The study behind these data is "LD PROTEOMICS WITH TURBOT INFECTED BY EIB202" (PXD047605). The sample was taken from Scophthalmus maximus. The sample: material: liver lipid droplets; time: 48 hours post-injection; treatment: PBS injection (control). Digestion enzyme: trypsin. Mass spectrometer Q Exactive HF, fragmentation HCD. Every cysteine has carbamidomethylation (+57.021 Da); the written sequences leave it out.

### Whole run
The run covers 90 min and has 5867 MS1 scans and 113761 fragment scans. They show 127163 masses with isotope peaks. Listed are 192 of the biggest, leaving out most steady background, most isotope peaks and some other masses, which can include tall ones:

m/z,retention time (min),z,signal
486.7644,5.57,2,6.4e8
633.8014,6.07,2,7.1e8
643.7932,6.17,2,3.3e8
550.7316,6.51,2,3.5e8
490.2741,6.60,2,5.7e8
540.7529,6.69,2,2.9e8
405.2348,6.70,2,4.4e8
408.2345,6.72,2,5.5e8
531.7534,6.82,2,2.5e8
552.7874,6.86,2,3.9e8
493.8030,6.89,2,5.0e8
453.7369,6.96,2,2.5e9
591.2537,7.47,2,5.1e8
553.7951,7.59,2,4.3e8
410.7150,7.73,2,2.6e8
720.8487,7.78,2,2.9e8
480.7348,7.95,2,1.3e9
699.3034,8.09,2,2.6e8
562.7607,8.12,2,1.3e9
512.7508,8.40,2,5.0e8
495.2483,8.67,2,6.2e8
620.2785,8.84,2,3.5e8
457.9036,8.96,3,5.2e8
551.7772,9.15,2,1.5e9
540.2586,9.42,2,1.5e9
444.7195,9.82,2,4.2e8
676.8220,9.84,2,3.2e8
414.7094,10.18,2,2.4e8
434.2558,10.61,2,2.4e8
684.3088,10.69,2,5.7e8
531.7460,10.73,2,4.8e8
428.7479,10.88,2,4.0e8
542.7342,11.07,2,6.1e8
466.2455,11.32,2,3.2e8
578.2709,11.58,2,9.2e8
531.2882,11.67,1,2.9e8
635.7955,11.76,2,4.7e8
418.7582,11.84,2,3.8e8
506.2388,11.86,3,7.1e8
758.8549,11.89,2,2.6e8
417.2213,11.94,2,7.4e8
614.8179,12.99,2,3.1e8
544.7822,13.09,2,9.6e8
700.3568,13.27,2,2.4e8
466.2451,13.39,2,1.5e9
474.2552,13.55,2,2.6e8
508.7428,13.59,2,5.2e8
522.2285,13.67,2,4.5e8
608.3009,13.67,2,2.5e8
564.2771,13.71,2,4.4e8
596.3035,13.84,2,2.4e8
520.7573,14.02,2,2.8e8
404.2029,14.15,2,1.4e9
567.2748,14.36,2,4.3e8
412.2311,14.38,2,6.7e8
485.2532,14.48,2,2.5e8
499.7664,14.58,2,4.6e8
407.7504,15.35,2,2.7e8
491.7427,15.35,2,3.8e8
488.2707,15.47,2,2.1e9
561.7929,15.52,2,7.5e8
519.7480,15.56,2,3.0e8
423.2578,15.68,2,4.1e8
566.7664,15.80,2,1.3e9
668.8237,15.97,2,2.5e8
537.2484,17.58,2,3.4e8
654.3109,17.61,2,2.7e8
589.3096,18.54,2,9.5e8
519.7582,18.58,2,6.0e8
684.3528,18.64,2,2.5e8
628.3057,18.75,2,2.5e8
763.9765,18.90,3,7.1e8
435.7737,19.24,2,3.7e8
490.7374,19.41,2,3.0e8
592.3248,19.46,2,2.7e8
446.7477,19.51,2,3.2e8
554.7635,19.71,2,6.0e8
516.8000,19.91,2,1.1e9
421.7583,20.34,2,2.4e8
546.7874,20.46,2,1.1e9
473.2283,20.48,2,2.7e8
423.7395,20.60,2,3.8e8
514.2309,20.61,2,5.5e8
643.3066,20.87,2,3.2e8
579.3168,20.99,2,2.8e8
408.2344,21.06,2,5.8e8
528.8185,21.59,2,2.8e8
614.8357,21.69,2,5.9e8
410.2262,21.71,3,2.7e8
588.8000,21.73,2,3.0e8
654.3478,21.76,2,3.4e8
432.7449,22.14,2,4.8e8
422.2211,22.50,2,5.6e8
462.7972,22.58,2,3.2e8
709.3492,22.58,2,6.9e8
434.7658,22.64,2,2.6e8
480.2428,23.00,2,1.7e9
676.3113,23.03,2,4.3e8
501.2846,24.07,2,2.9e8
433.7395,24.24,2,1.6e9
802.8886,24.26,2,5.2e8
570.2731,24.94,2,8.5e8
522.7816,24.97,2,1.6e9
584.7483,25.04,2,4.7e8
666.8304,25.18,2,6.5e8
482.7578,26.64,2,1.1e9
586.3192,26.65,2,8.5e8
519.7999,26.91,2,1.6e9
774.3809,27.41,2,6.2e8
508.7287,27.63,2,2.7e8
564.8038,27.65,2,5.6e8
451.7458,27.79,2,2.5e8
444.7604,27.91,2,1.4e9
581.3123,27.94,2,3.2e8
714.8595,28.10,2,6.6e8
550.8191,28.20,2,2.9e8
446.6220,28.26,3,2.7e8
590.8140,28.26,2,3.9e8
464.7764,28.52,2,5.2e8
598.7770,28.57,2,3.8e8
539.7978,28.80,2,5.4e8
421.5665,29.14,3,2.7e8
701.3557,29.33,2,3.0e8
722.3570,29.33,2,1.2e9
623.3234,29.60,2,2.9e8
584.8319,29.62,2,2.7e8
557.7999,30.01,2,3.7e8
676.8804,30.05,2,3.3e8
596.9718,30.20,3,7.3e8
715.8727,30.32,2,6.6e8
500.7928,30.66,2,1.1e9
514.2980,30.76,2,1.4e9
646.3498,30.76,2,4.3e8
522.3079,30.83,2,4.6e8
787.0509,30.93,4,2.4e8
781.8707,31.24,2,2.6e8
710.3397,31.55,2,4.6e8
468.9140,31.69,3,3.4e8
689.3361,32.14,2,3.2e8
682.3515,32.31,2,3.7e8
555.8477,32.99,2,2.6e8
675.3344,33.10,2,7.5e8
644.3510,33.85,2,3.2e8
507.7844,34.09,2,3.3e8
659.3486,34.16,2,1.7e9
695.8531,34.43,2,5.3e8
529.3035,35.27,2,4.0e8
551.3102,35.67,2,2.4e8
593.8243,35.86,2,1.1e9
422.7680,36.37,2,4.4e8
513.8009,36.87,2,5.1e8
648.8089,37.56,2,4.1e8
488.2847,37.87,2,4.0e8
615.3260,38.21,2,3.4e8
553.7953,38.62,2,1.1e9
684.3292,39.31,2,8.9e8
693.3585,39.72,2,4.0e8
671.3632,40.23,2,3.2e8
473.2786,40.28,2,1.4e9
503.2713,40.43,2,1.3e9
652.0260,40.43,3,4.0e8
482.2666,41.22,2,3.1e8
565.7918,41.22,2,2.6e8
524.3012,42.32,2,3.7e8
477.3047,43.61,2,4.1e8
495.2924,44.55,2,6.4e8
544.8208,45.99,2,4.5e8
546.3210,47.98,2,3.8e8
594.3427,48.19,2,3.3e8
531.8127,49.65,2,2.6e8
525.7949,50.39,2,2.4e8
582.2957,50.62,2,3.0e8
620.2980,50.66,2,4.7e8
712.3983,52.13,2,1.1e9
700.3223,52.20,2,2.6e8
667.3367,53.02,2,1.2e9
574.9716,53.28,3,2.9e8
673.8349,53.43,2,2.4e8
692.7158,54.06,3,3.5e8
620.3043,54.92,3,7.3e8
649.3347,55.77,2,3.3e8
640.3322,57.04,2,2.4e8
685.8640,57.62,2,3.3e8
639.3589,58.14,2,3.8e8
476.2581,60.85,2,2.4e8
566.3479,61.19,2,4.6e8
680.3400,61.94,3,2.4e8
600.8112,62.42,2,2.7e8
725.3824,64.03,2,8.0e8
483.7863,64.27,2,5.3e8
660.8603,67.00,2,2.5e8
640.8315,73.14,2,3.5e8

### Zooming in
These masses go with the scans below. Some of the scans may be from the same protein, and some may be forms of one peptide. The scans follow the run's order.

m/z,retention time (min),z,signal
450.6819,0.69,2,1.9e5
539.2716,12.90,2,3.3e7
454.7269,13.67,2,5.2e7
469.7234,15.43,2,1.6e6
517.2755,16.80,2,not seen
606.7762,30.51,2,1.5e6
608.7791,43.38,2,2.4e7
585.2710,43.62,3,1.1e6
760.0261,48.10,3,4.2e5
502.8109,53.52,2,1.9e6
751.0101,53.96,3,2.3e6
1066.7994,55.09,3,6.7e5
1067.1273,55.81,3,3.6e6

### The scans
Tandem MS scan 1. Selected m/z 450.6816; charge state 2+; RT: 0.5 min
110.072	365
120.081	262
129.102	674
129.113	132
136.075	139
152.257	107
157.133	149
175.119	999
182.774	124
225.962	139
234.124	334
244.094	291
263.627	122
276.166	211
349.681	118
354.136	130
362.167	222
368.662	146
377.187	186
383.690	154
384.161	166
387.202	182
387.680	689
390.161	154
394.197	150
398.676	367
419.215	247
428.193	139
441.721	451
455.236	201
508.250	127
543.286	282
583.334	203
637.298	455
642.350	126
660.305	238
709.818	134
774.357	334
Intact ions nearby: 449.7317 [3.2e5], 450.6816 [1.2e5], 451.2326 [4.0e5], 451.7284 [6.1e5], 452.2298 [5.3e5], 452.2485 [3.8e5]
Best match: not identified

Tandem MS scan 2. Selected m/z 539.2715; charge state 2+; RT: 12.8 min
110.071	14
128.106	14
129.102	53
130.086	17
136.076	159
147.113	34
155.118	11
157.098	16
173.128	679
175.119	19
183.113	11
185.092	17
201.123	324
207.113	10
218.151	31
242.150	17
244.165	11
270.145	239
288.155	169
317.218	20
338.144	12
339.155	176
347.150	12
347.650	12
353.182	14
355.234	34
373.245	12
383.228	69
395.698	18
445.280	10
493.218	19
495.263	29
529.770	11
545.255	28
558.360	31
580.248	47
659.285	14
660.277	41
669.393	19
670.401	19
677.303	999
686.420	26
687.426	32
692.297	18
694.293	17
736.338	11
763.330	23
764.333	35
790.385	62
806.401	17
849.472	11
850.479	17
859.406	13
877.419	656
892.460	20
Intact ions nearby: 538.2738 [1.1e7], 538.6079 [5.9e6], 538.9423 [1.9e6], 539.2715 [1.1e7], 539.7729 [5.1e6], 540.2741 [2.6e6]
Best match: TVSLPSSCAR
Confidence: near certain, 99%
Ion assignments: 157.098 -> internal PS-CO | 173.128 -> a2 | 175.119 -> y1 | 183.113 -> b2-H2O | 185.092 -> internal PS | 201.123 -> b2 | 270.145 -> b3-H2O | 288.155 -> b3 | 339.155 -> y6^2 | 383.228 -> b4-H2O | 395.698 -> y7^2 | 493.218 -> y4 | 580.248 -> y5 | 660.277 -> y6-NH3 | 677.303 -> y6 | 790.385 -> y7 | 859.406 -> y8-H2O | 877.419 -> y8

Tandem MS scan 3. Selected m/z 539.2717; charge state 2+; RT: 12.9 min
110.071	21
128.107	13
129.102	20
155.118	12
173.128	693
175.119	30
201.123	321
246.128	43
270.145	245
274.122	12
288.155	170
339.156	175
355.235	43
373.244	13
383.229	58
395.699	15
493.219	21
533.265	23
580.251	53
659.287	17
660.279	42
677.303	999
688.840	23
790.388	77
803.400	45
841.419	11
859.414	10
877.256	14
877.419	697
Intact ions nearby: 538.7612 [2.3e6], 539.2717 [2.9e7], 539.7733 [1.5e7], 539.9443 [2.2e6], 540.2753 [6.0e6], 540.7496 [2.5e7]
Same precursor as scan 2 and at about the same time. Recurring here: scan 2's y1, y4, y5, y6, y6^2, y7, y7^2 and y8.
Best match: TVSLPSSCAR
Confidence: near certain, 99%
Ion assignments: 173.128 -> a2 | 175.119 -> y1 | 201.123 -> b2 | 270.145 -> b3-H2O | 288.155 -> b3 | 339.156 -> y6^2 | 383.229 -> b4-H2O | 395.699 -> y7^2 | 493.219 -> y4 | 580.251 -> y5 | 659.287 -> y6-H2O | 660.279 -> y6-NH3 | 677.303 -> y6 | 790.388 -> y7 | 859.414 -> y8-H2O | 877.419 -> y8

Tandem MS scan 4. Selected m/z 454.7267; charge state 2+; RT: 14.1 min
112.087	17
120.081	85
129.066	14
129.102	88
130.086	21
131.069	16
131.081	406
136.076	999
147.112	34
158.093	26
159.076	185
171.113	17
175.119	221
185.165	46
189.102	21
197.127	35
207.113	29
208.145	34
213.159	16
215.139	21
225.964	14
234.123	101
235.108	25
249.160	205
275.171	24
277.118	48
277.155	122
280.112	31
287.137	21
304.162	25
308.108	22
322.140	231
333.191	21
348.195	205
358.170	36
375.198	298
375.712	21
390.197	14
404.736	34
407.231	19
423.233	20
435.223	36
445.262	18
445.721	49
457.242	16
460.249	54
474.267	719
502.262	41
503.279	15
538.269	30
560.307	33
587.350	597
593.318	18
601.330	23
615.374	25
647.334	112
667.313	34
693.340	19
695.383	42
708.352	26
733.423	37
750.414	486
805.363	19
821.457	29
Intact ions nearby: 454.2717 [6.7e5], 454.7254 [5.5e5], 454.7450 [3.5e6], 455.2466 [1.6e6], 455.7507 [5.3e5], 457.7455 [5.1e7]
Best match: no reliable match

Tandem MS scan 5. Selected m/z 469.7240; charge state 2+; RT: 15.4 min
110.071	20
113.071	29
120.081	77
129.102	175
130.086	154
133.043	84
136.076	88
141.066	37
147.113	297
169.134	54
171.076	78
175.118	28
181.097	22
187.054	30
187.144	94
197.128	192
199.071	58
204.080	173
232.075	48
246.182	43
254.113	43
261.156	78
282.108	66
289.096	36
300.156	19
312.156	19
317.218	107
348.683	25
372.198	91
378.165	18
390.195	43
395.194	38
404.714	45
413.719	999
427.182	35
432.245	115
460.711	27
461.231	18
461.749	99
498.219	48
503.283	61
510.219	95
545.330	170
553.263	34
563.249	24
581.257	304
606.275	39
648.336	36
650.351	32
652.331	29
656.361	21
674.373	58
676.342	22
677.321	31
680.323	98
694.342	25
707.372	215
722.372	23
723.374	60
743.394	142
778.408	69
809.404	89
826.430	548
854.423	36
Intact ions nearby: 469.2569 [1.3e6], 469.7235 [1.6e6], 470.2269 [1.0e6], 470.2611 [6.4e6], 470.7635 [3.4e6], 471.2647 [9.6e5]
Best match: CAGFLEGGK
Confidence: near certain, 99%
Ion assignments: 120.081 -> imm F | 129.102 -> y1-H2O | 130.086 -> y1-NH3 | 133.043 -> a1 | 147.113 -> y1 | 204.080 -> a2 | 232.075 -> b2 | 261.156 -> y3 | 289.096 -> b3 | 300.156 -> internal LEG | 390.195 -> y4 | 503.283 -> y5 | 650.351 -> y6 | 707.372 -> y7 | 778.408 -> y8

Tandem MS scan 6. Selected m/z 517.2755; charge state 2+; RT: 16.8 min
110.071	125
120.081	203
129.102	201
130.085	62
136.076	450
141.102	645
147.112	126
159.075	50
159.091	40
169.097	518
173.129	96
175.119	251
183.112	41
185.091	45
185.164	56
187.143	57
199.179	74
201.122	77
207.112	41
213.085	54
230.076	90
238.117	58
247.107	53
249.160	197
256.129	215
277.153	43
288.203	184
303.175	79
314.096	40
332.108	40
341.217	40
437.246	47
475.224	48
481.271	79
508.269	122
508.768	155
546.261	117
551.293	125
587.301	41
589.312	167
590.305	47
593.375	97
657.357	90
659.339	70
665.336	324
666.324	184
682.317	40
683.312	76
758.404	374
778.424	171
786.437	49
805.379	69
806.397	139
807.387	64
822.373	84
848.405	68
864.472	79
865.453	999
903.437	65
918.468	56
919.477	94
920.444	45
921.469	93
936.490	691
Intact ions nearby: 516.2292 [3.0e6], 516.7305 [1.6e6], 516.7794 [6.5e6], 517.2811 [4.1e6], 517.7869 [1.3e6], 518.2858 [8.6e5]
Best match: PASLNNYVR
Confidence: near certain, 99%
Ion assignments: 136.076 -> imm Y | 141.102 -> a2 | 159.075 -> internal AS | 169.097 -> b2 | 173.129 -> internal SL-CO | 175.119 -> y1 | 183.112 -> internal SL-H2O | 201.122 -> internal SL | 238.117 -> b3-H2O | 256.129 -> b3 | 437.246 -> y3 | 508.269 -> precursor-H2O^2 | 508.768 -> precursor-H2O^2+i | 551.293 -> y4 | 665.336 -> y5 | 778.424 -> y6 | 865.453 -> y7 | 936.490 -> y8

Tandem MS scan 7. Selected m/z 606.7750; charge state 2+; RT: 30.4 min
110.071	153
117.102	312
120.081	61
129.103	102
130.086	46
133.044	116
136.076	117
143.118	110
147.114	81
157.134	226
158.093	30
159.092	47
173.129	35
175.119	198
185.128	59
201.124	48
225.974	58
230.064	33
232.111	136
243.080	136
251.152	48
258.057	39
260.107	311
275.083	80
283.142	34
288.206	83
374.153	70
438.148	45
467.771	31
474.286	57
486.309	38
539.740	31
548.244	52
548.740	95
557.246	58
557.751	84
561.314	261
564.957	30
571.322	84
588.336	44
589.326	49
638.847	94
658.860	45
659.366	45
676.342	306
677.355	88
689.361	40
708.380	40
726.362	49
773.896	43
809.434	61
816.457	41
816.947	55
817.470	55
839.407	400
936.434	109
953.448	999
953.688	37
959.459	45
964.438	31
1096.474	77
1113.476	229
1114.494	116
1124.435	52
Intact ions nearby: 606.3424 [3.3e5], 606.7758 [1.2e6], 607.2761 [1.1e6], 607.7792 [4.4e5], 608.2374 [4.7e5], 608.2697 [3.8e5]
Best match: VCNYN[Deamidated]SWIR
Confidence: near certain, 99%
Ion assignments: 133.044 -> imm C(cam) | 136.076 -> imm Y | 158.093 -> y1-NH3 | 159.092 -> imm W | 175.119 -> y1 | 232.111 -> a2 | 260.107 -> b2 | 275.083 -> internal CN | 288.206 -> y2 | 374.153 -> b3 | 438.148 -> internal CNY | 474.286 -> y3 | 548.244 -> y8-H2O^2 | 548.740 -> y8-NH3^2 | 557.246 -> y8^2 | 561.314 -> y4 | 676.342 -> y5 | 839.407 -> y6 | 936.434 -> y7-NH3 | 953.448 -> y7 | 1113.476 -> y8

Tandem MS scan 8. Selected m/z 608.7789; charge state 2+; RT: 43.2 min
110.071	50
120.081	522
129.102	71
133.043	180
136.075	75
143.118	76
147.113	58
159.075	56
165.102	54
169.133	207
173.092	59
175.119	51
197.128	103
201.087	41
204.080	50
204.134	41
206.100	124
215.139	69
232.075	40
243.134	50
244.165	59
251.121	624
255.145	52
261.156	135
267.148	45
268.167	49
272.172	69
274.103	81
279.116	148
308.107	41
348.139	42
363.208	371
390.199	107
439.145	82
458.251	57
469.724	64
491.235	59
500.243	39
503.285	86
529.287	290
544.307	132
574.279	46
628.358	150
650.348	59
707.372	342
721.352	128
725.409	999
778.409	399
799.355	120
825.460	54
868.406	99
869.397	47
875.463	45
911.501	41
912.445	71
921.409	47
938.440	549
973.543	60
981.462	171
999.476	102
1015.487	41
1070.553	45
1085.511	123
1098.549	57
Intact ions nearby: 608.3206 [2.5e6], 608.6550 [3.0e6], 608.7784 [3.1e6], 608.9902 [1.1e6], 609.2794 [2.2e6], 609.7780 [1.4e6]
Compared with scan 5, this peptide measures about 278.11 Da heavier. Recurring here: that scan's y1, y3, y4, y5, y6, y7 and y8.
Best match: MFCAGFLEGGK
Confidence: near certain, 99%
Ion assignments: 120.081 -> imm F | 129.102 -> y1-H2O | 133.043 -> imm C(cam) | 147.113 -> y1 | 204.080 -> internal CA-CO | 204.134 -> y2 | 215.139 -> internal LE-CO | 232.075 -> internal CA | 243.134 -> internal LE | 251.121 -> a2 | 261.156 -> y3 | 279.116 -> b2 | 308.107 -> internal FC | 390.199 -> y4 | 439.145 -> b3 | 469.724 -> y9^2 | 503.285 -> y5 | 650.348 -> y6 | 707.372 -> y7 | 778.409 -> y8 | 921.409 -> y9-NH3 | 938.440 -> y9 | 1085.511 -> y10

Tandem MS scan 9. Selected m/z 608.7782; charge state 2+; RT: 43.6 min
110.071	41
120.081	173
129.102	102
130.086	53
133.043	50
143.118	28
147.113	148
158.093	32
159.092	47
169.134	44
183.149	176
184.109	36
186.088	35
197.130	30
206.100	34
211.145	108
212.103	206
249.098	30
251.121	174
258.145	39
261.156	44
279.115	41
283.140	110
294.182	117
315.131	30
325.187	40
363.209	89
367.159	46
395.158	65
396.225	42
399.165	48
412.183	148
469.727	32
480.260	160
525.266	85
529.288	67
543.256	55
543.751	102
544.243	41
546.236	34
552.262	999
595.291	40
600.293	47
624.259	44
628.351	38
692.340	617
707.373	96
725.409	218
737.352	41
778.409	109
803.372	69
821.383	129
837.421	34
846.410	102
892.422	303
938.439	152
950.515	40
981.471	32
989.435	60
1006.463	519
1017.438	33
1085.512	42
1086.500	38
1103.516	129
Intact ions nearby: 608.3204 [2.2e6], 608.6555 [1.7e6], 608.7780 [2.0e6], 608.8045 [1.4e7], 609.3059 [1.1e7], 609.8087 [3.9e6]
Same precursor as scan 8 and at about the same time. Shared peaks include that scan's b2, y1, y3, y7, y8, y9, y9^2 and y10.
Best match: MFCAGFLEGGK
Confidence: very likely, 90%
Ion assignments: 120.081 -> imm F | 129.102 -> y1-H2O | 130.086 -> y1-NH3 | 133.043 -> imm C(cam) | 147.113 -> y1 | 251.121 -> a2 | 261.156 -> y3 | 279.115 -> b2 | 469.727 -> y9^2 | 543.256 -> y10^2 | 707.373 -> y7 | 778.409 -> y8 | 938.439 -> y9 | 1085.512 -> y10

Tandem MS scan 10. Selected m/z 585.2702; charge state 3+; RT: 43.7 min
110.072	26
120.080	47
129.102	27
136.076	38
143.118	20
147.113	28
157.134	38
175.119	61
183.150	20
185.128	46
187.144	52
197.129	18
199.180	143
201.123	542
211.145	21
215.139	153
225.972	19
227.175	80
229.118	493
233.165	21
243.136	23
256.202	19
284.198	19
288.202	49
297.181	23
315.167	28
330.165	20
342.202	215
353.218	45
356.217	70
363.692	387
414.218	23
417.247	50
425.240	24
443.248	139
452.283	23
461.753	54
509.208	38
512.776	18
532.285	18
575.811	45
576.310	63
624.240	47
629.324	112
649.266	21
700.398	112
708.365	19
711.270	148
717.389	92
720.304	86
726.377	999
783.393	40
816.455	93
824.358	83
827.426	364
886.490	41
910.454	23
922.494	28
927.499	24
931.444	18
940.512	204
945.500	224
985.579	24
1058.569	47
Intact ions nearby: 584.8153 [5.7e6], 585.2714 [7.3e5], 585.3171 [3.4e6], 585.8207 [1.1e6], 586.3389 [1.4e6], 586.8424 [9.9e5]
Best match: LM[Oxidation]CLDAPILSDSSCR
Confidence: very likely, 90%
Ion assignments: 175.119 -> y1 | 197.129 -> b2-CH4SO | 509.208 -> y4 | 624.240 -> y5 | 649.266 -> b5 | 711.270 -> y6 | 720.304 -> b6 | 824.358 -> y7
Likely co-fragmented peptide: DILTPPDLER [z=2] - 229.118 -> b2 | 342.202 -> b3 | 417.247 -> y3 | 443.248 -> b4 | 629.324 -> y5 | 726.377 -> y6 | 827.426 -> y7 | 940.512 -> y8

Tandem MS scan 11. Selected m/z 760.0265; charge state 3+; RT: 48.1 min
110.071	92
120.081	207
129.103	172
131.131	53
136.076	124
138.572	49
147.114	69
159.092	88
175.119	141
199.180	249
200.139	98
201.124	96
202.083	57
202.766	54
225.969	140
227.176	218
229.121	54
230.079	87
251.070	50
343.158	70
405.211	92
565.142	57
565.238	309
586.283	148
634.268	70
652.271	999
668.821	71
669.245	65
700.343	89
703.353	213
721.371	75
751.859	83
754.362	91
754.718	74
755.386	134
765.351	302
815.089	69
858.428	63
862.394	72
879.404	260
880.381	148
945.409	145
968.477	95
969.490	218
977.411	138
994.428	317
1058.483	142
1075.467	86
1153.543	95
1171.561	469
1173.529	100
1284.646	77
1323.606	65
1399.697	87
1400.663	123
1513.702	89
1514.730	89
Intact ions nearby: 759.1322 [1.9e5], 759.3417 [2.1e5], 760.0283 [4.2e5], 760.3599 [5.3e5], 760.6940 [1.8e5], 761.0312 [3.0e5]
Best match: LLLYHDVDSDLDNLSCTER
Confidence: near certain, 99%
Ion assignments: 110.071 -> imm H | 136.076 -> imm Y | 175.119 -> y1 | 199.180 -> a2 | 201.124 -> internal LS | 202.083 -> internal DN-CO | 227.176 -> b2 | 230.079 -> internal DN | 405.211 -> y3 | 565.238 -> y4 | 586.283 -> b10^2 | 634.268 -> y5-H2O | 652.271 -> y5 | 700.343 -> b12^2 | 754.362 -> precursor-NH3^3 | 765.351 -> y6 | 879.404 -> y7 | 969.490 -> b8 | 977.411 -> y8-NH3 | 994.428 -> y8 | 1153.543 -> b10-H2O | 1171.561 -> b10 | 1284.646 -> b11 | 1399.697 -> b12 | 1513.702 -> b13

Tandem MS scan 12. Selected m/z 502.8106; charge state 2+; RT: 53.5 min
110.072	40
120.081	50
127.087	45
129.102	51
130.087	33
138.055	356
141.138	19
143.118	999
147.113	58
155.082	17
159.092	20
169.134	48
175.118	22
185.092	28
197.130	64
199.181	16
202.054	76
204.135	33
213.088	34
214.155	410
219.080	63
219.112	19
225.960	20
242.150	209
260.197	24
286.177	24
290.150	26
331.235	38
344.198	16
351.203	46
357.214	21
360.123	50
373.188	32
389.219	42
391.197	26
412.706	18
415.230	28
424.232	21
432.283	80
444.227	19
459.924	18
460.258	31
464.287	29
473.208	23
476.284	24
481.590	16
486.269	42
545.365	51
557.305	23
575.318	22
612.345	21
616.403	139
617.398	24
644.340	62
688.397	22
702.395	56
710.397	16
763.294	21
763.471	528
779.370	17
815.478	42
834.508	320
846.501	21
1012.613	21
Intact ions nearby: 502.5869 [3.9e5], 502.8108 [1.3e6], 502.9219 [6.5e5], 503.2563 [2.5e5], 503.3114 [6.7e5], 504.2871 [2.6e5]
Best match: AVAFTLAALK
Confidence: near certain, 99%
Ion assignments: 120.081 -> imm F | 129.102 -> y1-H2O | 130.087 -> y1-NH3 | 143.118 -> a2 | 147.113 -> y1 | 214.155 -> a3 | 219.112 -> internal AF | 242.150 -> b3 | 260.197 -> y2 | 286.177 -> internal TLA | 331.235 -> y3 | 357.214 -> internal TLAA | 389.219 -> b4 | 616.403 -> y6 | 763.471 -> y7 | 834.508 -> y8

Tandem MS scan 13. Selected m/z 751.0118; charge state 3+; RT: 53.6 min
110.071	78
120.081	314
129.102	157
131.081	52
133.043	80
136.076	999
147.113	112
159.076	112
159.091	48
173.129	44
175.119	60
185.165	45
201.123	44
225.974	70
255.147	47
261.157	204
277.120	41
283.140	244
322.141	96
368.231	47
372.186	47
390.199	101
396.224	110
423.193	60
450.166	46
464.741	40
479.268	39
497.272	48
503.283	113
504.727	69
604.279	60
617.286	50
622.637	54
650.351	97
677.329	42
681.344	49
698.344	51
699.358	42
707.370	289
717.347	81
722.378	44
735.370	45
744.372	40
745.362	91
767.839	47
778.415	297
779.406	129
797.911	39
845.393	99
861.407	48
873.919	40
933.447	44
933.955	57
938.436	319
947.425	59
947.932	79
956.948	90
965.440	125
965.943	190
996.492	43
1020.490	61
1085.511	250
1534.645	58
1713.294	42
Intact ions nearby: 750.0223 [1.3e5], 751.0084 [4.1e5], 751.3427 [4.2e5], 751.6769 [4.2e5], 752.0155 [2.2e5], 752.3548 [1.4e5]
Relative to scan 8, this peptide measures about 1034.47 Da heavier. The peaks in common include scan 8's y3, y4, y5, y6, y7, y8, y9 and y10.
Best match: SAYPGQITSNM[Oxidation]FCAGFLEGGK
Confidence: near certain, 99%
Ion assignments: 120.081 -> imm F | 129.102 -> y1-H2O | 131.081 -> y3^2 | 133.043 -> imm C(cam) | 136.076 -> imm Y | 147.113 -> y1 | 159.076 -> b2 | 261.157 -> y3 | 283.140 -> internal PGQ | 322.141 -> b3 | 372.186 -> y4-H2O | 390.199 -> y4 | 396.224 -> internal PGQI | 450.166 -> internal TSNM[Oxidation] | 497.272 -> internal PGQIT | 503.283 -> y5 | 604.279 -> b6 | 650.351 -> y6 | 699.358 -> b7-H2O | 707.370 -> y7 | 717.347 -> b7 | 767.839 -> y14^2 | 778.415 -> y8 | 933.447 -> y18-CH4SO^2 | 933.955 -> y18-CH4SO^2+i | 938.436 -> y9 | 956.948 -> y18-NH3^2 | 965.440 -> y18^2 | 965.943 -> y18^2+i | 1085.511 -> y10 | 1534.645 -> y14

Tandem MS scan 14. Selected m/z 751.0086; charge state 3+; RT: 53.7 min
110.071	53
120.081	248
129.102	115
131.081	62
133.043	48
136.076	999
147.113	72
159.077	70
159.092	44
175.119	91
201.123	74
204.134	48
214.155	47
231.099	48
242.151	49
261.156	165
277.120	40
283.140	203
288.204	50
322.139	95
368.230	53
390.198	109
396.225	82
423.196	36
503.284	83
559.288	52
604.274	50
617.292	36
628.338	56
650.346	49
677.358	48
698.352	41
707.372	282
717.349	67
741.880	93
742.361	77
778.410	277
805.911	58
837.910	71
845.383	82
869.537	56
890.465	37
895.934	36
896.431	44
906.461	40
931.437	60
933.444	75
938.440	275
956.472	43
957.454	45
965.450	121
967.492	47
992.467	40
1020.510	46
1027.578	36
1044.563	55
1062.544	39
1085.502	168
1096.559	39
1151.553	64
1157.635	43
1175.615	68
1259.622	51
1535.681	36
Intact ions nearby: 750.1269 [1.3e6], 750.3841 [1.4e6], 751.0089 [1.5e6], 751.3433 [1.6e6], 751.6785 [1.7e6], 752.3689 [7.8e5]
The same precursor as scan 13 and at about the same time. Shared peaks include scan 13's y4, y5, y6, y7, y8, y9, y10 and y18^2.
Best match: SAYPGQITSNM[Oxidation]FCAGFLEGGK
Confidence: near certain, 99%
Ion assignments: 120.081 -> imm F | 129.102 -> y1-H2O | 131.081 -> y3^2 | 133.043 -> imm C(cam) | 136.076 -> imm Y | 147.113 -> y1 | 159.077 -> b2 | 204.134 -> y2 | 214.155 -> internal QI-CO | 242.151 -> internal QI | 261.156 -> y3 | 283.140 -> internal PGQ | 322.139 -> b3 | 390.198 -> y4 | 396.225 -> internal PGQI | 503.284 -> y5 | 604.274 -> b6 | 650.346 -> y6 | 707.372 -> y7 | 778.410 -> y8 | 933.444 -> y18-CH4SO^2 | 938.440 -> y9 | 965.450 -> y18^2 | 1085.502 -> y10

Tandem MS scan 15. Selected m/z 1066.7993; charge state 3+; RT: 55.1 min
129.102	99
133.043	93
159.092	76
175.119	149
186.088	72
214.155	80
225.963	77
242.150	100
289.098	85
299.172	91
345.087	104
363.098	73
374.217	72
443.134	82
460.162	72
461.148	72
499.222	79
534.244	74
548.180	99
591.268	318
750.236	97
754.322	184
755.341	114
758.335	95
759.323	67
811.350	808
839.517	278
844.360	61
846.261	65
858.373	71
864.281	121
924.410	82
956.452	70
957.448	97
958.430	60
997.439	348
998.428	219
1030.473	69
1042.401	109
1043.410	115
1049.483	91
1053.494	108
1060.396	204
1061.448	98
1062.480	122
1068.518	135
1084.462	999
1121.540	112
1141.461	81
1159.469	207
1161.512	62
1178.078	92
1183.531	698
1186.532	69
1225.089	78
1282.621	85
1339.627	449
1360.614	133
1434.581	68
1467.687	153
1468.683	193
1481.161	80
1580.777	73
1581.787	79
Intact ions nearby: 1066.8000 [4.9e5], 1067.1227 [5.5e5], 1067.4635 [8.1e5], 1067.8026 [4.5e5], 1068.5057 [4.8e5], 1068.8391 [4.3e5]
Best match: DSCQGDSGGPVVCNGQLQGVVSWGYGCAQR
Confidence: near certain, 99%
Ion assignments: 133.043 -> imm C(cam) | 159.092 -> imm W | 175.119 -> y1 | 186.088 -> internal QG | 214.155 -> internal QL-CO | 242.150 -> internal QL | 289.098 -> internal CQ | 299.172 -> internal GQL | 345.087 -> b3-H2O | 363.098 -> b3 | 374.217 -> y3 | 460.162 -> internal CNGQ | 461.148 -> internal CQGD | 499.222 -> y8^2 | 534.244 -> y4 | 548.180 -> b5 | 591.268 -> y5 | 750.236 -> b7 | 754.322 -> y6 | 811.350 -> y7 | 846.261 -> b9-H2O | 864.281 -> b9 | 997.439 -> y8 | 1042.401 -> b11-H2O | 1043.410 -> b11-H2O+i | 1060.396 -> b11 | 1084.462 -> y9 | 1141.461 -> b12-H2O | 1159.469 -> b12 | 1183.531 -> y10 | 1225.089 -> y23^2 | 1282.621 -> y11 | 1339.627 -> y12 | 1467.687 -> y13 | 1468.683 -> y13+i | 1580.777 -> y14 | 1581.787 -> y14+i

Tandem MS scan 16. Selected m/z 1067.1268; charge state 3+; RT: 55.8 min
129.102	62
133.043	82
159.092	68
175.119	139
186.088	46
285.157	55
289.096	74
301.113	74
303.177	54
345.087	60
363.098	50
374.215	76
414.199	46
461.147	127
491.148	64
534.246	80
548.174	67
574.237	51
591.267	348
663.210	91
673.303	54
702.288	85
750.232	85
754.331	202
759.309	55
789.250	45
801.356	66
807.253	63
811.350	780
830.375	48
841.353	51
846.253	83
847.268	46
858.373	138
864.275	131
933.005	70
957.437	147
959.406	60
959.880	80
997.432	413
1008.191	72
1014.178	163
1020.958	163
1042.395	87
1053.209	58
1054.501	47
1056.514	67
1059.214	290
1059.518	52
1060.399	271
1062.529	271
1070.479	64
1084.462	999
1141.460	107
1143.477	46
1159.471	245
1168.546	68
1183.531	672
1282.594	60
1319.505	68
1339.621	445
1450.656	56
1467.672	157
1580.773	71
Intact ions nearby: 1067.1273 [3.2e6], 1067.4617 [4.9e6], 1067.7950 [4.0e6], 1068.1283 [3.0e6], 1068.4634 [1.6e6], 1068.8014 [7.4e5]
Compared with scan 15, this peptide measures about 0.98 Da heavier. Recurring here: scan 15's y7, y8, y9, y10, y11, y12, y13 and y14.
Best match: DSCQGDSGGPVVCN[Deamidated]GQLQGVVSWGYGCAQR
Confidence: near certain, 98%
Ion assignments: 133.043 -> imm C(cam) | 159.092 -> imm W | 175.119 -> y1 | 186.088 -> internal QG | 285.157 -> internal QGV | 289.096 -> internal CQ | 301.113 -> internal QGD | 303.177 -> y2 | 345.087 -> b3-H2O | 363.098 -> b3 | 374.215 -> y3 | 414.199 -> internal N[Deamidated]GQL | 461.147 -> internal CQGD | 491.148 -> b4 | 534.246 -> y4 | 548.174 -> b5 | 574.237 -> y5-NH3 | 591.267 -> y5 | 663.210 -> b6 | 750.232 -> b7 | 754.331 -> y6 | 789.250 -> b8-H2O | 807.253 -> b8 | 811.350 -> y7 | 846.253 -> b9-H2O | 864.275 -> b9 | 997.432 -> y8 | 1020.958 -> y18^2 | 1042.395 -> b11-H2O | 1060.399 -> b11 | 1070.479 -> y19^2 | 1084.462 -> y9 | 1141.460 -> b12-H2O | 1159.471 -> b12 | 1168.546 -> y21^2 | 1183.531 -> y10 | 1282.594 -> y11 | 1319.505 -> b13 | 1339.621 -> y12 | 1450.656 -> y13-NH3 | 1467.672 -> y13 | 1580.773 -> y14

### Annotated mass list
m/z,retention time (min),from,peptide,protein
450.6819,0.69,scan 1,unknown,-
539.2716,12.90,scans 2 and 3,TVSLPSSCAR,trypsin (A0A2U9AZ32)
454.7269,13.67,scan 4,unknown,-
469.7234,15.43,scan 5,CAGFLEGGK,trypsin (A0A2U9AZ32)
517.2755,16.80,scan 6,PASLNNYVR,trypsin (A0A2U9AZ32)
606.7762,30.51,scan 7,VCNYN[Deamidated]SWIR,trypsin (A0A2U9AZ32)
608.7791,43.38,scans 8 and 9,MFCAGFLEGGK,trypsin (A0A2U9AZ32)
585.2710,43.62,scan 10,LM[Oxidation]CLDAPILSDSSCR,trypsin (A0A2U9AZ32)
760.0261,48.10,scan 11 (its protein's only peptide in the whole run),LLLYHDVDSDLDNLSCTER,aromatase (A0A2U9B9X0) (rests on one peptide)
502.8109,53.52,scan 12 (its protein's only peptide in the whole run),AVAFTLAALK,Secreted protein (A0A6A4TEQ5) (rests on one peptide)
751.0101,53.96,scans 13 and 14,SAYPGQITSNM[Oxidation]FCAGFLEGGK,trypsin (A0A2U9AZ32)
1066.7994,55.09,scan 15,DSCQGDSGGPVVCNGQLQGVVSWGYGCAQR,trypsin (A0A2U9AZ32)
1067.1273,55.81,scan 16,DSCQGDSGGPVVCN[Deamidated]GQLQGVVSWGYGCAQR,trypsin (A0A2U9AZ32)

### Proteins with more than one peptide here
- Scans 2, 3, 5, 6, 7, 8, 9, 10, 13, 14, 15 and 16: 8 peptides of trypsin (LOC118300604, A0A2U9AZ32). These scans cover residues 117-135, 159-224 and 233-241 of its 247 residues.